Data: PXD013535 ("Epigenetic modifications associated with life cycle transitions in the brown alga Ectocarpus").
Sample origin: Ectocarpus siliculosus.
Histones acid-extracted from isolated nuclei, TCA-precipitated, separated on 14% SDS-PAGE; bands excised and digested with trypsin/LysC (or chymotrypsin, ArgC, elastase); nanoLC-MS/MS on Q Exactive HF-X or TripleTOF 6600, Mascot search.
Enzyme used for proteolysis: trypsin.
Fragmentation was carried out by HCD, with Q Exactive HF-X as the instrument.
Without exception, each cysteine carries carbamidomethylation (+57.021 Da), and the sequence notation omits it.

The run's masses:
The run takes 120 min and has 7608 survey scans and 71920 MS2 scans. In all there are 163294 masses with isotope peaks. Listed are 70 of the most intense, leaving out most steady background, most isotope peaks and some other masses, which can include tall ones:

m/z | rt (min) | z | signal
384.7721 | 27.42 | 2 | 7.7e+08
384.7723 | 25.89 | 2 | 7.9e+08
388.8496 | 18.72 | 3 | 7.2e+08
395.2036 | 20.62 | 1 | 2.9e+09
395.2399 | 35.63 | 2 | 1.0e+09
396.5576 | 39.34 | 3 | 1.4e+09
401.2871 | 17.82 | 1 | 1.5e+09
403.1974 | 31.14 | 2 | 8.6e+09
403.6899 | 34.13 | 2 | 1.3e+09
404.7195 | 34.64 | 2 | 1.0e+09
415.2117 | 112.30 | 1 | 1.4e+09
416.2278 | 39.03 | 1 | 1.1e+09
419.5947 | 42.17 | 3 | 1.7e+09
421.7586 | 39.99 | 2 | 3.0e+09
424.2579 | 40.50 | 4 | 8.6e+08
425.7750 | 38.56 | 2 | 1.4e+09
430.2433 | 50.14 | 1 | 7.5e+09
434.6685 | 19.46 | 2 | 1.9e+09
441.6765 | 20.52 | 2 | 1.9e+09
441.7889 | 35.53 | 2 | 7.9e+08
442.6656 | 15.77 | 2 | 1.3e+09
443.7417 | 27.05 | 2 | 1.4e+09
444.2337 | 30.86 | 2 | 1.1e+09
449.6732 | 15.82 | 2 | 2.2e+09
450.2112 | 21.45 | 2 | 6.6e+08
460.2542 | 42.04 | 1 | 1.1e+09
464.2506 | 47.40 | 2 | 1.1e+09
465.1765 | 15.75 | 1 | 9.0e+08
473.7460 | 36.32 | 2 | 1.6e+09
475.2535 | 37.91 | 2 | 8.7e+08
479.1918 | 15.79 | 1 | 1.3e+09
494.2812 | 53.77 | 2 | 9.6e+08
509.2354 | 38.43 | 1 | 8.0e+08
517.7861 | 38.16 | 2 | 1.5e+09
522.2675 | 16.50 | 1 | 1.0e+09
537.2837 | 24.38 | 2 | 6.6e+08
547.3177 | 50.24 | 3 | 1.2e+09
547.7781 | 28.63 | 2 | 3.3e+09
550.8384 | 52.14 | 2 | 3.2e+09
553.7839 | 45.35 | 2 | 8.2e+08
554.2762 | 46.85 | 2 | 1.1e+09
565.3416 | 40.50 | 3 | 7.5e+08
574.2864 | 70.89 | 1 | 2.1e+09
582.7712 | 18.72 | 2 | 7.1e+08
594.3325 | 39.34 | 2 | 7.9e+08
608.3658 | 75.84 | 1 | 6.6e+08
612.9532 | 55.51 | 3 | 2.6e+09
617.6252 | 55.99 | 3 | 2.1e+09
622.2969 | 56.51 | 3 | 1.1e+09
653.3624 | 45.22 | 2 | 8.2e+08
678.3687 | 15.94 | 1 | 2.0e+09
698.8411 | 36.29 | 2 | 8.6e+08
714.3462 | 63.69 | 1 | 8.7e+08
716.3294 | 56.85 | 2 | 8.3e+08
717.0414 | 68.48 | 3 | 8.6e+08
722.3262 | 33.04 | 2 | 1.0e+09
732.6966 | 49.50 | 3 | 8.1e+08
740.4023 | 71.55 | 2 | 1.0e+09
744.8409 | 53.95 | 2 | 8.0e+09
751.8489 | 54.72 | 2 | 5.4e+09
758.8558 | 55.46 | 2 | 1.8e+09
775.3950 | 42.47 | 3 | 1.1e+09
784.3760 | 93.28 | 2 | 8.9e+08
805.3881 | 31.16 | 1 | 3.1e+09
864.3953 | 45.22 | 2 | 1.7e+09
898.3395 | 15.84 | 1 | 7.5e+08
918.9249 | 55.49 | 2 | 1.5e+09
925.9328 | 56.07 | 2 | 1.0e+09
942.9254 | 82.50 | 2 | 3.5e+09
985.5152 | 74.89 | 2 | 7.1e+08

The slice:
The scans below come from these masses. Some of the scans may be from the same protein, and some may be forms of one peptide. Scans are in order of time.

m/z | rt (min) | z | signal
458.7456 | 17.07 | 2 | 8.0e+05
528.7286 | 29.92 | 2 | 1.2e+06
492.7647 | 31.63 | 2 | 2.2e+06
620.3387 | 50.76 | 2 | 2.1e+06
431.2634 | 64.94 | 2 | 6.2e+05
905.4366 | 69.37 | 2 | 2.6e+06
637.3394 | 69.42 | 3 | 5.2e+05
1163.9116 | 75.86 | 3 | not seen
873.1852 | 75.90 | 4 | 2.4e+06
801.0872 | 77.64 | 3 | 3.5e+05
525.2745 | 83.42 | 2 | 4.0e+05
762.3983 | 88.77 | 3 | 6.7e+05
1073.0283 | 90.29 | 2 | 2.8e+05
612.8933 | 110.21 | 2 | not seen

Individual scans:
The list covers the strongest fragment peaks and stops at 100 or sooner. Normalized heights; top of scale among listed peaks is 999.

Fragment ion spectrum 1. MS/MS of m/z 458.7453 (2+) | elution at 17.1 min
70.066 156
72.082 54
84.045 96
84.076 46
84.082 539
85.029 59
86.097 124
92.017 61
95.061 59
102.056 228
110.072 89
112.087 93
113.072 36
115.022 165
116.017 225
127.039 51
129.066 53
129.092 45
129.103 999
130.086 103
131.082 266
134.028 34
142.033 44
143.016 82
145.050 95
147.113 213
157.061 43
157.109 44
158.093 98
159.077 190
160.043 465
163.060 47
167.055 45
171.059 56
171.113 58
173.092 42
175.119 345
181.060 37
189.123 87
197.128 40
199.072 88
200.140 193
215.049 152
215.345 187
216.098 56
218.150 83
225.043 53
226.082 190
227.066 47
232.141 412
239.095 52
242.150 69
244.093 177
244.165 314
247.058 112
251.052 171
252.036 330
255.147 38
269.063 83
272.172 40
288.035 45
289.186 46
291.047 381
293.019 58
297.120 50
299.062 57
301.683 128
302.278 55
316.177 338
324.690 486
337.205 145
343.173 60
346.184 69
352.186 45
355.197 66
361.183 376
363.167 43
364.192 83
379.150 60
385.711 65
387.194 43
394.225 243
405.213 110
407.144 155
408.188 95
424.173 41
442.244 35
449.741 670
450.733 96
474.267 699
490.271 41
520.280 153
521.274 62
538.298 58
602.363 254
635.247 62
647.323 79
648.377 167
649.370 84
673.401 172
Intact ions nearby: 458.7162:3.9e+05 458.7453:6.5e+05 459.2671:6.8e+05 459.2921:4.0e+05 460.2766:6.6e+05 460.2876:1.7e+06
Peak annotations:
- y1 +R, 175.119
- y2 +G, 232.141
- y3 +E, 361.183
- y4 +I, 474.267
- y5 +K, 602.363
- y5(2+), 301.683
- y6 +A, 673.401
- y6(2+), 337.205
- y7(2+) +N, 394.225
- b2 +EN, 244.093
- y1-18, 157.109
- y1-17, 158.093
- y3-18, 343.173
- y7-17(2+), 385.711
- b2-18, 226.082
- b2-17, 227.066
- b3-18, 297.120
- b5-18, 538.298
- a1, 102.056
- a2, 216.098
- precursor-18(2+), 449.741
- immonium E-18, 84.045
- immonium K-17, 84.082
- immonium L/I, 86.097
- immonium R-17, 112.087
Peptide call: ENAKIEGR - 0.99
Source protein: Uncharacterized protein (Esi_0019_0152, D8LHB2)

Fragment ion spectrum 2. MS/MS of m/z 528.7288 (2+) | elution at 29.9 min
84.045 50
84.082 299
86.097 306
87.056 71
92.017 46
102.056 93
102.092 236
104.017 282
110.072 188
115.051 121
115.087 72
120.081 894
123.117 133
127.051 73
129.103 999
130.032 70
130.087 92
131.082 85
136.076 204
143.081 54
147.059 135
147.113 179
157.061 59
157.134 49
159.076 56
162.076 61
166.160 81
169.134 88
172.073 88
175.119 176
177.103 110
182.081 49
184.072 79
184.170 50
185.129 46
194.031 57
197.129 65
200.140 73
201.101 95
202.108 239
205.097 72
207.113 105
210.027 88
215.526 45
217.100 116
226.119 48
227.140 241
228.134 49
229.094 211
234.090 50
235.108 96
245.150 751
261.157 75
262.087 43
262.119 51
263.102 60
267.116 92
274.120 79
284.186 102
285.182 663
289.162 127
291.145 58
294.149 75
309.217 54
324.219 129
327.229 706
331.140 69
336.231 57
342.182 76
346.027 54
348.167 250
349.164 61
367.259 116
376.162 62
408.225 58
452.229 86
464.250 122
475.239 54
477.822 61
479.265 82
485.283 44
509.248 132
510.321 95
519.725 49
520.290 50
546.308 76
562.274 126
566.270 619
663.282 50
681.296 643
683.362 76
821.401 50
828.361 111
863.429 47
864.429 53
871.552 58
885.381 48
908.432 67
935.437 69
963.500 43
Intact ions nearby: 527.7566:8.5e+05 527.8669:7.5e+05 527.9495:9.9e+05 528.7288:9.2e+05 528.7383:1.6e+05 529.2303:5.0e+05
Peak annotations:
- y1 +R, 175.119
- y3 +GG, 289.162
- y4 +Y, 452.229
- y5 +G, 509.248
- y6 +G, 566.270
- y7 +D, 681.296
- y8 +F, 828.361
- y9 +G, 885.381
- b2 +GG, 115.051
- b3 +G, 172.073
- b4 +G, 229.094
- b5 +F, 376.162
- y7-18, 663.282
- a2, 87.056
- a4, 201.101
- a5, 348.167
- precursor-18(2+), 519.725
- int. GGF, 262.119
- immonium F, 120.081
- immonium Y, 136.076
Peptide call: GGGGFDGGYGGR - 0.99
Source protein: Uncharacterized protein (Esi_0019_0152, D8LHB2)

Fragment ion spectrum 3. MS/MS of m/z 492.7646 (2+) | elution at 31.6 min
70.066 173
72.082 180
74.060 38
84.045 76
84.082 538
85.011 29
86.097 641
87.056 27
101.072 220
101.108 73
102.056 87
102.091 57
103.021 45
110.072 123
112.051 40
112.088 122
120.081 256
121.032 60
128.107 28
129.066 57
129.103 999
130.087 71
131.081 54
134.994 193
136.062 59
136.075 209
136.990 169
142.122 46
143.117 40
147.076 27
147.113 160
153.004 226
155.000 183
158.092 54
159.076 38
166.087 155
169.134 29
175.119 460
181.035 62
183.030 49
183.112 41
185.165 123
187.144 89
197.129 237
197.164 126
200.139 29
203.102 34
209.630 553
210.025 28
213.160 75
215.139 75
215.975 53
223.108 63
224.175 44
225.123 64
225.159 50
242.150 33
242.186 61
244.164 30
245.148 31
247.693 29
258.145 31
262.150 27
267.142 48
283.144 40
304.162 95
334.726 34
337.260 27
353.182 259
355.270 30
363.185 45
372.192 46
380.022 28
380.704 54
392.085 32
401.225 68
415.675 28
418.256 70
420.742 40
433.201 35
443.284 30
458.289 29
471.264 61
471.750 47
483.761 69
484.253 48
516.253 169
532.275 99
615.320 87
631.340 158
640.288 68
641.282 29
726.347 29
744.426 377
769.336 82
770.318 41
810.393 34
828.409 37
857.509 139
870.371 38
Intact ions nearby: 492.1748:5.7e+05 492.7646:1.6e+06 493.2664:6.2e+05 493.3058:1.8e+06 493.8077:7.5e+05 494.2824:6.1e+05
Peak annotations: none made
Peptide call: no reliable match
Part of the spectrum fits: KLLVVEER (2+), giving y1 175.119, b2 242.186, y2 304.162, b3 355.270, y3 433.201, y4 532.275, y5 631.340, y6 744.426, y7 857.509

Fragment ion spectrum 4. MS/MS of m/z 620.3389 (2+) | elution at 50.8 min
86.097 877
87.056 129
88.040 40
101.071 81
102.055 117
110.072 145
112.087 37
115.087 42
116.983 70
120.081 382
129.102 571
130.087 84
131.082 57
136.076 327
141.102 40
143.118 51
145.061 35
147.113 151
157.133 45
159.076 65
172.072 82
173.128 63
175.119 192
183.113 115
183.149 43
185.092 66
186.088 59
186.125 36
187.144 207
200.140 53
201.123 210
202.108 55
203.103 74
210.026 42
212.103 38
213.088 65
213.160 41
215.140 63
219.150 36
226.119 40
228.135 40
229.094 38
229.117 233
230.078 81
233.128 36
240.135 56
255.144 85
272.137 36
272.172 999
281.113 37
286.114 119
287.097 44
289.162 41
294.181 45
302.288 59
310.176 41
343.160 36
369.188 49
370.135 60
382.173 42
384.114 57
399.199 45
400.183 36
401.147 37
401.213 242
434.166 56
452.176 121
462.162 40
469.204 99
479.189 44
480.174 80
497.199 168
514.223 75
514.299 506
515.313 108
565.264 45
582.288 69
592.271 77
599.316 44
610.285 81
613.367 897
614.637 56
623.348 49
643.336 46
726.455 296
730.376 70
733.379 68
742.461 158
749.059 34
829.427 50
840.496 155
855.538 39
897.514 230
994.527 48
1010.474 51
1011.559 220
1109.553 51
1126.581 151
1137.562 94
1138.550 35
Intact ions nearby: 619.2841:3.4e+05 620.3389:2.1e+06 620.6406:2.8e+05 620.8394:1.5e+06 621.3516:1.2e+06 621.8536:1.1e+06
Peak annotations:
- y1 +R, 175.119
- y2 +P, 272.172
- y3 +E, 401.213
- y4 +L, 514.299
- y5 +V, 613.367
- y6 +I, 726.455
- y7 +N, 840.496
- y8 +G, 897.514
- y9 +N, 1011.559
- y10 +D, 1126.581
- b2 +LD, 229.117
- b3 +N, 343.160
- b4 +G, 400.183
- b5 +N, 514.223
- y2-17, 255.144
- y9-17, 994.527
- y10-17, 1109.553
- b4-18, 382.173
- b5-17, 497.199
- b6-17, 610.285
- a2, 201.123
- int. NG, 172.072
- int. NI-28, 200.140
- int. IV, 213.160
- int. NI, 228.135
- int. DN, 230.078
- int. NGN, 286.114
- int. DNG, 287.097
- int. NGNI, 399.199
- immonium L/I, 86.097
- immonium N, 87.056
- immonium D, 88.040
- immonium E, 102.055
- immonium R-17, 112.087
Peptide call: LDNGNIVLEPR - 0.99
Source protein: Uncharacterized protein (Esi_0019_0152, D8LHB2)

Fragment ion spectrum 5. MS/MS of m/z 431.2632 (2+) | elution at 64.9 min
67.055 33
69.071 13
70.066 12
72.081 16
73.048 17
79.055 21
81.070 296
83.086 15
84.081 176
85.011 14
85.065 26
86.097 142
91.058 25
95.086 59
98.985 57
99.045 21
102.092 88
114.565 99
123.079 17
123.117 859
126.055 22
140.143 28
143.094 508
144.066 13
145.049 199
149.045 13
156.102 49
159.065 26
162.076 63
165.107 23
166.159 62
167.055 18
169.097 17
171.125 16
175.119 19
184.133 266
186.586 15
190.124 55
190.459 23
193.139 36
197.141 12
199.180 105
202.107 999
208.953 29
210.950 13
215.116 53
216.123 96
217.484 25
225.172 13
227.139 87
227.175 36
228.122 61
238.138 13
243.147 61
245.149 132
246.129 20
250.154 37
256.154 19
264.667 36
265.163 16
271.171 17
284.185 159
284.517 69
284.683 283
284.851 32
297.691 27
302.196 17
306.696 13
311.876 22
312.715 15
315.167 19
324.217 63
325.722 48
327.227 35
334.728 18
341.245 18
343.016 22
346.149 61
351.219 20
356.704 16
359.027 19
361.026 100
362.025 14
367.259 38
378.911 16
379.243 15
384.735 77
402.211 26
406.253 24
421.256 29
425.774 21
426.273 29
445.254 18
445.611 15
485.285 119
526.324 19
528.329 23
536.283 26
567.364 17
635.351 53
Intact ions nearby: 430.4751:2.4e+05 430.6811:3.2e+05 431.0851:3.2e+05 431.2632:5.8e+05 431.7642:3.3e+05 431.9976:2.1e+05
Peak annotations:
- y1 +R, 175.119
- y3 +FV, 421.256
- y4 +D, 536.283
- y5 +V, 635.351
- b2 +LL, 227.175
- a2, 199.180
- immonium V, 72.081
- immonium L/I, 86.097
Peptide call: LLVDFVR - 0.90
Source protein: Methyltransferase type 11 domain-containing protein (Esi_0117_0075, D7FI59)

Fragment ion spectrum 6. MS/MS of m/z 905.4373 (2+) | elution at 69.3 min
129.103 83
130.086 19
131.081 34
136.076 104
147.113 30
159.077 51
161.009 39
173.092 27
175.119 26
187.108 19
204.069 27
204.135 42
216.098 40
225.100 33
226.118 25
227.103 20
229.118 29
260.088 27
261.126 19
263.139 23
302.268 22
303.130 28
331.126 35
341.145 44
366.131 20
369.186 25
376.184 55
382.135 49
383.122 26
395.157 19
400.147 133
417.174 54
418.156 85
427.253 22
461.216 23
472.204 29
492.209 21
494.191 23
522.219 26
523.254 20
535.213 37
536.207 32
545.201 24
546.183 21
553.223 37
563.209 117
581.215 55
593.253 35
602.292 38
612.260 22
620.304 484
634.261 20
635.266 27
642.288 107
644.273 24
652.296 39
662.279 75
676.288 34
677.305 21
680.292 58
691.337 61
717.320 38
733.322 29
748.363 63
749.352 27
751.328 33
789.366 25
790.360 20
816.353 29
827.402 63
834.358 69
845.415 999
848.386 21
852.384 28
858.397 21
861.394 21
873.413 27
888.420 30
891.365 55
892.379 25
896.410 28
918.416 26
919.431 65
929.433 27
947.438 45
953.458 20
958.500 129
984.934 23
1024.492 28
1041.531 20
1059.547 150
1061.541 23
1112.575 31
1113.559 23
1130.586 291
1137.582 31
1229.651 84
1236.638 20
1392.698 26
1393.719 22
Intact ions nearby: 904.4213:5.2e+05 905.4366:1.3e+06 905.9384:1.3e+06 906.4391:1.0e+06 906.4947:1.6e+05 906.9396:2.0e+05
Peak annotations:
- y1 +K, 147.113
- y2 +G, 204.135
- y4 +GD, 376.184
- y5 +F, 523.254
- y6 +P, 620.304
- y7 +A, 691.337
- y8 +G, 748.363
- y9 +P, 845.415
- y10 +L, 958.500
- y11 +T, 1059.547
- y12 +A, 1130.586
- y13 +V, 1229.651
- b2 +SA, 159.077
- b3 +G, 216.098
- b4 +S, 303.130
- b5 +D, 418.156
- b6 +Y, 581.215
- b7 +V, 680.292
- b8 +A, 751.328
- b9 +T, 852.384
- y1-18, 129.103
- y1-17, 130.086
- y2-17, 187.108
- y6-18, 602.292
- y9-18, 827.402
- y11-18, 1041.531
- y12-18, 1112.575
- y12-17, 1113.559
- b5-18, 400.147
- b6-18, 563.209
- b7-18, 662.279
- b8-18, 733.322
- b9-18, 834.358
- b10-18, 947.438
- a2, 131.081
- a6, 553.223
- a7, 652.296
- int. AT, 173.092
- int. PGA, 226.118
- int. GSD, 260.088
- int. YV, 263.139
- int. AGSD, 331.126
- int. SDY, 366.131
- int. PFGD, 417.174
- immonium Y, 136.076
Peptide call: SAGSDYVATLPGAPFGDGK - 0.99
Source protein: Light harvesting complex protein (LHCP17, D7G7S1)

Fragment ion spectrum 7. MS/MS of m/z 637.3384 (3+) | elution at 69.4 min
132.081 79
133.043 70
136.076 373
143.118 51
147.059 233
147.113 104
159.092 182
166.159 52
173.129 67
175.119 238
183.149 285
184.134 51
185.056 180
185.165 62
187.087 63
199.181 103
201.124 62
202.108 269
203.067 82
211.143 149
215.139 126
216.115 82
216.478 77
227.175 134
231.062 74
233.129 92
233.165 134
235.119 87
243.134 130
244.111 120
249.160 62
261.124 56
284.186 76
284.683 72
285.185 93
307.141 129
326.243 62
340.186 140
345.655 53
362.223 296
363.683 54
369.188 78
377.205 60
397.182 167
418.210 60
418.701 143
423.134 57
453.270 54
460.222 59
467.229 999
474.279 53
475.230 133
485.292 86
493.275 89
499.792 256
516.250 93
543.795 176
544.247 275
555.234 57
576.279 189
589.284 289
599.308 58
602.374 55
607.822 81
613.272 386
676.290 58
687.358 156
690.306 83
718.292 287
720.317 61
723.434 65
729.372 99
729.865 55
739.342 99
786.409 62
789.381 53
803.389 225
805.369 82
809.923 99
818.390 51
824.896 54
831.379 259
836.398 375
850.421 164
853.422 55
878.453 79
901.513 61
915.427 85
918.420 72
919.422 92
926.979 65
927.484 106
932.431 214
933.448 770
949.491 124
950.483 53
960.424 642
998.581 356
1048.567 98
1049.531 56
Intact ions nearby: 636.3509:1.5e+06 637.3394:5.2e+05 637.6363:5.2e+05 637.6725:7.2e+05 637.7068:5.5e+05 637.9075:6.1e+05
Peak annotations:
- y1 +R, 175.119
- y3 +LW, 474.279
- y4 +K, 602.374
- y7 +GEI, 901.513
- y8 +P, 998.581
- y8(2+), 499.792
- y13(2+), 729.372
- y15(2+) +EL, 850.421
- b2 +PL, 211.143
- b3 +E, 340.186
- b4 +L, 453.270
- a2, 183.149
- immonium W, 159.092
Peptide call: PLELSDGAEPGEIKLWR - 0.90
Source protein: Light harvesting complex protein (LHCP17, D7G7S1)

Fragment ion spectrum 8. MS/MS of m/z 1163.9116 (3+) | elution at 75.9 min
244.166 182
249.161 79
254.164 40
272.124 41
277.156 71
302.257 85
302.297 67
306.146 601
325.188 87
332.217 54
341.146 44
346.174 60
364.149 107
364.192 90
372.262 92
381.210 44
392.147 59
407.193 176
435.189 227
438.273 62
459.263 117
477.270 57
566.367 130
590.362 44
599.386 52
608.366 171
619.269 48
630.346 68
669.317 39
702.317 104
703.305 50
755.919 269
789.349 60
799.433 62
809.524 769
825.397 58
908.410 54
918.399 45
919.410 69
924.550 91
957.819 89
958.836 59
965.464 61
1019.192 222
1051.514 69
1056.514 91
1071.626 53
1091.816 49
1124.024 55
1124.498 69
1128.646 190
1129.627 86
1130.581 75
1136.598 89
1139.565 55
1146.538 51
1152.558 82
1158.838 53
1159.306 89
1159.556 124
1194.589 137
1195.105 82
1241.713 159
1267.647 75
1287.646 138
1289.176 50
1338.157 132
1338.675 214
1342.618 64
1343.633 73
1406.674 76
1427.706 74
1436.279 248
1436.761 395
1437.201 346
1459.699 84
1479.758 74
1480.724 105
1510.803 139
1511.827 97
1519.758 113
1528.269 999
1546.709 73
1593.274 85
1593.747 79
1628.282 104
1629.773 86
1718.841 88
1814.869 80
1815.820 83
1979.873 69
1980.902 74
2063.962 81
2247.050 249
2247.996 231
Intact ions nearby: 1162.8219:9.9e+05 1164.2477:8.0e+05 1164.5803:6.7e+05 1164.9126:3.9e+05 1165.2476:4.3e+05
Peak annotations:
- y2 +PK, 244.166
- y3 +K, 372.262
- y5 +NL, 599.386
- y7 +PL, 809.524
- y8 +D, 924.550
- y9 +F, 1071.626
- y10 +G, 1128.646
- y11 +L, 1241.713
- y14 +PGD, 1510.803
- y14(2+), 755.919
- y15(2+) +S, 799.433
- y24(2+), 1287.646
- y25(2+) +T, 1338.157
- y28(2+) +SPV, 1479.758
- y29(2+) +P, 1528.269
- y31(2+) +AE, 1628.282
- b3 +AYA, 306.146
- b4 +E, 435.189
- b6 +PS, 619.269
- b19, 1979.873
- y27-17(2+), 1427.706
- y29-17(2+), 1519.758
- a4, 407.193
- int. PLN, 325.188
- int. YAE, 364.149
- int. PLNL, 438.273
- int. PLNLK, 566.367
Peptide call: AYAEPSPVTGEGGLRDEYSPGDLGFDPLNLKPK - 0.99
Source protein: Light harvesting complex protein (LHCP17, D7G7S1)

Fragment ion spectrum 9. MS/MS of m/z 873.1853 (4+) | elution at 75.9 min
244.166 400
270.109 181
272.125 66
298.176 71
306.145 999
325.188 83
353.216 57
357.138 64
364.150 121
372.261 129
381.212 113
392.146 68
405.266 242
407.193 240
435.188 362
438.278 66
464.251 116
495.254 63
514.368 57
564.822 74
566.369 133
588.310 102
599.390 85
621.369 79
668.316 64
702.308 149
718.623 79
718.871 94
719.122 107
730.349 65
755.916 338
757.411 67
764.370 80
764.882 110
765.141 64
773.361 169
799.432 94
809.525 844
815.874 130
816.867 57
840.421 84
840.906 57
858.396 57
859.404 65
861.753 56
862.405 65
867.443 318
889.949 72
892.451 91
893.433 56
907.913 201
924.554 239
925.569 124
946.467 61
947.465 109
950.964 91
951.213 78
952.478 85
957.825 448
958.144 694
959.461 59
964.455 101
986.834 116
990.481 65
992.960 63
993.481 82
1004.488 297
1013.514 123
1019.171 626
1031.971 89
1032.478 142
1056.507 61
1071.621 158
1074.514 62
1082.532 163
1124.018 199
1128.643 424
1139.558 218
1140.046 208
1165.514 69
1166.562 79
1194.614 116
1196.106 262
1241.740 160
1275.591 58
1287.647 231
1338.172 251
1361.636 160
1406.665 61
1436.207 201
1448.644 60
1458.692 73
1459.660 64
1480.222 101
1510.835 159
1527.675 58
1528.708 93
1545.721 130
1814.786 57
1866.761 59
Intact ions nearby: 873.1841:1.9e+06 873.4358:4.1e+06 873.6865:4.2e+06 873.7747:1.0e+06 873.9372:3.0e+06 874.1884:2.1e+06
The same neutral mass as scan 8, at another charge and at about the same time. Shared peaks include that scan's y8, y9, y10, y14, y14(2+), y15(2+), y24(2+) and y25(2+).
Peak annotations:
- y2 +PK, 244.166
- y3 +K, 372.261
- y5 +NL, 599.390
- y7 +PL, 809.525
- y7(2+), 405.266
- y8 +D, 924.554
- y9 +F, 1071.621
- y10 +G, 1128.643
- y10(2+), 564.822
- y11(2+) +L, 621.369
- y14 +PGD, 1510.835
- y14(2+), 755.916
- y15(2+) +S, 799.432
- y22(2+), 1194.614
- y24(2+) +GE, 1287.647
- y25(2+) +T, 1338.172
- y25(3+), 892.451
- y27(3+) +PV, 957.825
- y28(3+) +S, 986.834
- b3 +AYA, 306.145
- b4 +E, 435.188
- a4, 407.193
- int. PGD, 270.109
- int. PVT, 298.176
- int. PLN, 325.188
- int. SPGD, 357.138
- int. YAE, 364.150
- int. PSPV, 381.212
- int. PLNLK, 566.369
Peptide call: AYAEPSPVTGEGGLRDEYSPGDLGFDPLNLKPK - 0.99
Source protein: Light harvesting complex protein (LHCP17, D7G7S1)

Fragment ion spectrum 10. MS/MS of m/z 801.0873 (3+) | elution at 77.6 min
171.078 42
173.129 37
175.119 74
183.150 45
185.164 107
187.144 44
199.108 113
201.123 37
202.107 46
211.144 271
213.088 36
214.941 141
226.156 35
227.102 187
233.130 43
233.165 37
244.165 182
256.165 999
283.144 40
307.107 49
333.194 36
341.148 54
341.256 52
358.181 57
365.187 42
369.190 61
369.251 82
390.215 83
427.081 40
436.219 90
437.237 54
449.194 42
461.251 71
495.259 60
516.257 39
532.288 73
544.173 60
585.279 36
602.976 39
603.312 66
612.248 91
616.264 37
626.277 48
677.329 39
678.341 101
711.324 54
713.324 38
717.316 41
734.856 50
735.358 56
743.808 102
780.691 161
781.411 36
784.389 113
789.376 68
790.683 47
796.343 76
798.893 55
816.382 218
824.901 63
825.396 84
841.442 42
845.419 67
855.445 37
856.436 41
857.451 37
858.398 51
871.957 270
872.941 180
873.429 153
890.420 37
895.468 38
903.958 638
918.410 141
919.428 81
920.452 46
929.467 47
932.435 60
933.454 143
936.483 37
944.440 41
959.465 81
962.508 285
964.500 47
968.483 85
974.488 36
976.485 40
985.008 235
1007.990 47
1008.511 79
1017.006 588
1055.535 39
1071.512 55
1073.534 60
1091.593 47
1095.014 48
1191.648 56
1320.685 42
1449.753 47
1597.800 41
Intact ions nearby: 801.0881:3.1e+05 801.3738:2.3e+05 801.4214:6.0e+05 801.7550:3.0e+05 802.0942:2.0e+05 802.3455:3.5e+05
Peak annotations:
- y2 +WK, 333.194
- y3 +G, 390.215
- y4 +A, 461.251
- y5 +A, 532.288
- y9, 962.508
- y11 +TK, 1191.648
- y12 +E, 1320.685
- y13 +E, 1449.753
- y14(2+) +M[+15.9949], 798.893
- y15(2+) +L, 855.445
- y16(2+) +P, 903.958
- y17(2+) +E, 968.483
- y18(2+) +P, 1017.006
- y19(2+) +I, 1073.534
- b3 +GVV, 256.165
- b4 +I, 369.251
- y16-64(2+), 871.957
- y17-64(2+), 936.483
- y17-18(2+), 959.465
- y18-64(2+), 985.008
- y18-18(2+), 1007.990
- y18-17(2+), 1008.511
- a4, 341.256
- int. PLM[+15.9949], 358.181
- int. IPEP, 437.237
- int. PLM[+15.9949]EE, 616.264
- int. PLM[+15.9949]EET, 717.316
Peptide call: GVVIPEPLM[+15.9949]EETKPFSVAAGWK - 0.99
Source protein: Uncharacterized protein (Esi_0019_0152, D8LHB2)

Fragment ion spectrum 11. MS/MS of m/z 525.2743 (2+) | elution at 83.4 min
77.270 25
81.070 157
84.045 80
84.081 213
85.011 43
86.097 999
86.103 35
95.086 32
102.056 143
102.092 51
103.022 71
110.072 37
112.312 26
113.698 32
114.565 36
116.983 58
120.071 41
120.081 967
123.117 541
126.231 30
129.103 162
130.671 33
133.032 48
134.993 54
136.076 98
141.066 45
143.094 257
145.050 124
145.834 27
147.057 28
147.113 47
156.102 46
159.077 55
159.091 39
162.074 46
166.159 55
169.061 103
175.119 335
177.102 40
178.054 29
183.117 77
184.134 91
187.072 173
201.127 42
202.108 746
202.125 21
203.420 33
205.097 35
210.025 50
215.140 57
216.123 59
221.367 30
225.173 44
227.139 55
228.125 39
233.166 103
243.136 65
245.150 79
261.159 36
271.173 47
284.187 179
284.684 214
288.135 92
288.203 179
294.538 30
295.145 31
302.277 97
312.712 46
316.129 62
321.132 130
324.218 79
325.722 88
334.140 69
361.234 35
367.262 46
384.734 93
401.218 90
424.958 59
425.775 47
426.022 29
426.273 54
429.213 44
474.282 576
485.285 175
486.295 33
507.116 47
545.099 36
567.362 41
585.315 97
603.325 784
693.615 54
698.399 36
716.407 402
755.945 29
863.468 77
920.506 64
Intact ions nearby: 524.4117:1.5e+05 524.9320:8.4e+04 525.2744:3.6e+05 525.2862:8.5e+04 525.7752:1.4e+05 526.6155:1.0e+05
Peak annotations:
- y1 +R, 175.119
- y2 +L, 288.203
- y3 +W, 474.282
- y4 +E, 603.325
- y5 +L, 716.407
- y6 +F, 863.468
- y7 +G, 920.506
- b2 +EG, 187.072
- b3 +F, 334.140
- y2-17, 271.173
- y4-18, 585.315
- y5-18, 698.399
- b2-18, 169.061
- b3-18, 316.129
- b4-18, 429.213
- a1, 102.056
- a2, 159.077
- int. GF-28, 177.102
- int. GF, 205.097
- int. LE-28, 215.140
- int. FL-28, 233.166
- int. LE, 243.136
- int. FL, 261.159
- immonium E-18, 84.045
- immonium L/I, 86.097
- immonium F, 120.081
- immonium W, 159.091
Peptide call: EGFLEWLR - 0.99
Source protein: Methyltransferase type 11 domain-containing protein (Esi_0117_0075, D7FI59)

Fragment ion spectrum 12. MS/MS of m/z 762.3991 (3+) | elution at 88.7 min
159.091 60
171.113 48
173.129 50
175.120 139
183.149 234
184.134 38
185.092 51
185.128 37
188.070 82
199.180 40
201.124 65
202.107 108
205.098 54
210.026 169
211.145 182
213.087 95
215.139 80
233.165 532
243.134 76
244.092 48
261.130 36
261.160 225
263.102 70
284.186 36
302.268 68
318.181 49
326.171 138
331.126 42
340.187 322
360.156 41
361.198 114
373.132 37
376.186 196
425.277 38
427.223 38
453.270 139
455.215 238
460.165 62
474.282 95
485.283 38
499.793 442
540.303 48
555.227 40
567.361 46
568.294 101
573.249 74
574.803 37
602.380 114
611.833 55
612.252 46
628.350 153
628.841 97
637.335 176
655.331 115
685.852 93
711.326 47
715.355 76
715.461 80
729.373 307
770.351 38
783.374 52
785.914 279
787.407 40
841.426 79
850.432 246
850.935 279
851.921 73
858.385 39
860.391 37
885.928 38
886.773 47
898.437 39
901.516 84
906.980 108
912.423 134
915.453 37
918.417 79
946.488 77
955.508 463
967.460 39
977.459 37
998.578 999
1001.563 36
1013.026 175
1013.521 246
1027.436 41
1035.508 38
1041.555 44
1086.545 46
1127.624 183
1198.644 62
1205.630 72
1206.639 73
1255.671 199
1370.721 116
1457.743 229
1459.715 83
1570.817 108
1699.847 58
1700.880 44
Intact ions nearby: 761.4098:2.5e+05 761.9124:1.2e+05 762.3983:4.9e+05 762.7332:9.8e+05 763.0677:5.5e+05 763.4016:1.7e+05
Relative to scan 7, this peptide measures about 375.18 Da heavier. The peaks in common include scan 7's y1, y3, y4, y7, y8, y8(2+), y13(2+) and y15(2+). Moved by the same mass: scan 7's b3 to 715.355 (b6 here).
Peak annotations:
- y1 +R, 175.120
- y2 +W, 361.198
- y3 +L, 474.282
- y4 +K, 602.380
- y5 +I, 715.461
- y7 +GE, 901.516
- y8 +P, 998.578
- y8(2+), 499.793
- y9 +E, 1127.624
- y10 +A, 1198.644
- y11 +G, 1255.671
- y11(2+), 628.350
- y12 +D, 1370.721
- y12(2+), 685.852
- y13 +S, 1457.743
- y13(2+), 729.373
- y14 +L, 1570.817
- y14(2+), 785.914
- y15 +E, 1699.847
- y15(2+), 850.432
- y16(2+) +L, 906.980
- y17(2+) +P, 955.508
- y17(3+), 637.335
- y18(2+) +D, 1013.026
- y19(2+) +F, 1086.545
- b2 +IF, 261.160
- b3 +D, 376.186
- b6 +PLE, 715.355
- y15-18(2+), 841.426
- y17-18(2+), 946.488
- a2, 233.165
- int. LS-28, 173.129
- int. PL-28, 183.149
- int. DP-28, 185.092
- int. LS, 201.124
- int. PL, 211.145
- int. DP, 213.087
- int. LE-28, 215.139
- int. LE, 243.134
- int. DGA, 244.092
- int. FD, 263.102
- int. DPL, 326.171
- int. SDGA, 331.126
- int. PLE, 340.187
- int. FDP, 360.156
- int. PLEL, 453.270
- int. DPLE, 455.215
- int. PLELS, 540.303
- int. PLELSD, 655.331
- immonium W, 159.091
- y15(2+)+i, 850.935
- y18(2+)+i, 1013.521
Peptide call: IFDPLELSDGAEPGEIKLWR - 0.99
Source protein: Light harvesting complex protein (LHCP17, D7G7S1)

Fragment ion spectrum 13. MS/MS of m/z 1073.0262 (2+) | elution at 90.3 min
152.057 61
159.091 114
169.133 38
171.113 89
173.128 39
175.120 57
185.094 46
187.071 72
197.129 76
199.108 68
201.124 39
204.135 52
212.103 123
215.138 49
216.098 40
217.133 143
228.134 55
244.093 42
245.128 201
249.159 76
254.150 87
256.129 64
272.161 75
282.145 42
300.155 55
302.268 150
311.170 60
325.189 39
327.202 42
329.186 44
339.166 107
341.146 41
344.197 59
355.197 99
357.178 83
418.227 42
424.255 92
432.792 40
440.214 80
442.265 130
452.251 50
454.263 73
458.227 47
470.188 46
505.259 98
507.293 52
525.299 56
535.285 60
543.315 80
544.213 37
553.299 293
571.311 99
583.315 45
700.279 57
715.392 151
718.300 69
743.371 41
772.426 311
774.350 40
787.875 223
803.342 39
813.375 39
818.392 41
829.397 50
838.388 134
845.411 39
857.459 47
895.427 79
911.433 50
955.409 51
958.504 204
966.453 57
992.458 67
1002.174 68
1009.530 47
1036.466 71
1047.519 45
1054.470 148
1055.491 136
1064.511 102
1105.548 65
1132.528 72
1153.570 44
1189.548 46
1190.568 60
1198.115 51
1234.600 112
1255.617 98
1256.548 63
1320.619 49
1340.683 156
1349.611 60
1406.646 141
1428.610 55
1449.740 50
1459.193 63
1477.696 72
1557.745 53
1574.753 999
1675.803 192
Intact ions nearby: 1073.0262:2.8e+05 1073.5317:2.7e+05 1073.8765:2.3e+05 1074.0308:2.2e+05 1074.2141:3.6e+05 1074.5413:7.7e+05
Peak annotations:
- y5, 505.259
- y7 +PL, 715.392
- y8 +G, 772.426
- y9 +W, 958.504
- y10 +F, 1105.548
- y11 +E, 1234.600
- y12 +D, 1349.611
- y13 +G, 1406.646
- y14 +A, 1477.696
- y15 +P, 1574.753
- y15(2+), 787.875
- y16 +T, 1675.803
- y16(2+), 838.388
- b2 +EG, 187.071
- b3 +L, 300.155
- b4 +G, 357.178
- b6 +LT, 571.311
- b10, 911.433
- y15-17, 1557.745
- y16-18(2+), 829.397
- b3-18, 282.145
- b4-18, 339.166
- b5-18, 452.251
- b6-18, 553.299
- a3, 272.161
- a6, 543.315
- precursor-17(2+), 1064.511
- int. GL, 171.113
- int. LT-18, 197.129
- int. TP, 199.108
- int. LT, 215.138
- int. GLG, 228.134
- int. AGD, 244.093
- int. GPLG, 325.189
- int. PAGD, 341.146
- int. PAGDE, 470.188
- immonium W, 159.091
Peptide call: EGLGLTPAGDEFWGPLGEATK - 0.99
Source protein: Methyltransferase type 11 domain-containing protein (Esi_0117_0075, D7FI59)

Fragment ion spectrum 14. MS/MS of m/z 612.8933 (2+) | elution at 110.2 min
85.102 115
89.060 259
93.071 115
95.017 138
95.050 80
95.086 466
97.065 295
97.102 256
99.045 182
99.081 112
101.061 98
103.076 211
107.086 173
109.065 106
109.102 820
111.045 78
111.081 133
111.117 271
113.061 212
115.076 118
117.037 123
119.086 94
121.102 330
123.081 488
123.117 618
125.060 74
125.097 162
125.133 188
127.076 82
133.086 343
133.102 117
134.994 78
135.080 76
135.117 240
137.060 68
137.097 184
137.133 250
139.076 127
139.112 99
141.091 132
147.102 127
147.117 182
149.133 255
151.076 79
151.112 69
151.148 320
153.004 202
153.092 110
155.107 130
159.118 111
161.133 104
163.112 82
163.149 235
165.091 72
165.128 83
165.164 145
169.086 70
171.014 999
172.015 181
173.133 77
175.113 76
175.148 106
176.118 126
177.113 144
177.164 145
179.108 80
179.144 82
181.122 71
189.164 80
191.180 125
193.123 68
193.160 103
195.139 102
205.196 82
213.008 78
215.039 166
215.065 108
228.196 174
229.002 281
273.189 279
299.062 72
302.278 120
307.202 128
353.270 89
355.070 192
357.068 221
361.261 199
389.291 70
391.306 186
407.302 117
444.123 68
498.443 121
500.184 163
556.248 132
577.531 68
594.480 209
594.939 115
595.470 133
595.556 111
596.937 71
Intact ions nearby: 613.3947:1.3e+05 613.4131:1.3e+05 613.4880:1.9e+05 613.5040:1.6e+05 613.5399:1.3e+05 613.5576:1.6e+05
Peak annotations: none made
Peptide call: none found

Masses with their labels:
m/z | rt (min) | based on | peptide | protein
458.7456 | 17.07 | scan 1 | ENAKIEGR | Uncharacterized protein (D8LHB2)
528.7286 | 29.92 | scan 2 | GGGGFDGGYGGR | Uncharacterized protein (D8LHB2)
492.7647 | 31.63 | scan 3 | unassigned | -
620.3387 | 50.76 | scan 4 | LDNGNIVLEPR | Uncharacterized protein (D8LHB2)
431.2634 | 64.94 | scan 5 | LLVDFVR | Methyltransferase type 11 domain-containing protein (D7FI59)
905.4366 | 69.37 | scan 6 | SAGSDYVATLPGAPFGDGK | LHCP17
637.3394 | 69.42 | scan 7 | PLELSDGAEPGEIKLWR | LHCP17
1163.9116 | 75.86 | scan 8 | AYAEPSPVTGEGGLRDEYSPGDLGFDPLNLKPK | LHCP17
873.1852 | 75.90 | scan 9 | AYAEPSPVTGEGGLRDEYSPGDLGFDPLNLKPK | LHCP17
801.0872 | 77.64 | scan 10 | GVVIPEPLM[+15.9949]EETKPFSVAAGWK | Uncharacterized protein (D8LHB2)
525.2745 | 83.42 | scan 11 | EGFLEWLR | Methyltransferase type 11 domain-containing protein (D7FI59)
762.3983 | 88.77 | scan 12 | IFDPLELSDGAEPGEIKLWR | LHCP17
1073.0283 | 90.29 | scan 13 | EGLGLTPAGDEFWGPLGEATK | Methyltransferase type 11 domain-containing protein (D7FI59)
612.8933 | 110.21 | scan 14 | unassigned | -

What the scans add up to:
- Scans 1, 2, 4 and 10: 4 peptides of Uncharacterized protein (Esi_0019_0152, D8LHB2). These scans cover residues 149-160, 358-368, 382-403 and 470-477 of its 550 residues.
- Scans 5, 11 and 13: 3 peptides of Methyltransferase type 11 domain-containing protein (Esi_0117_0075, D7FI59). These scans cover residues 408-428, 438-444 and 503-510 of its 545 residues.
- Scans 6, 7, 8, 9 and 12: 4 peptides of Light harvesting complex protein (LHCP17, D7G7S1). These scans cover residues 43-81 and 150-182 of its 221 residues.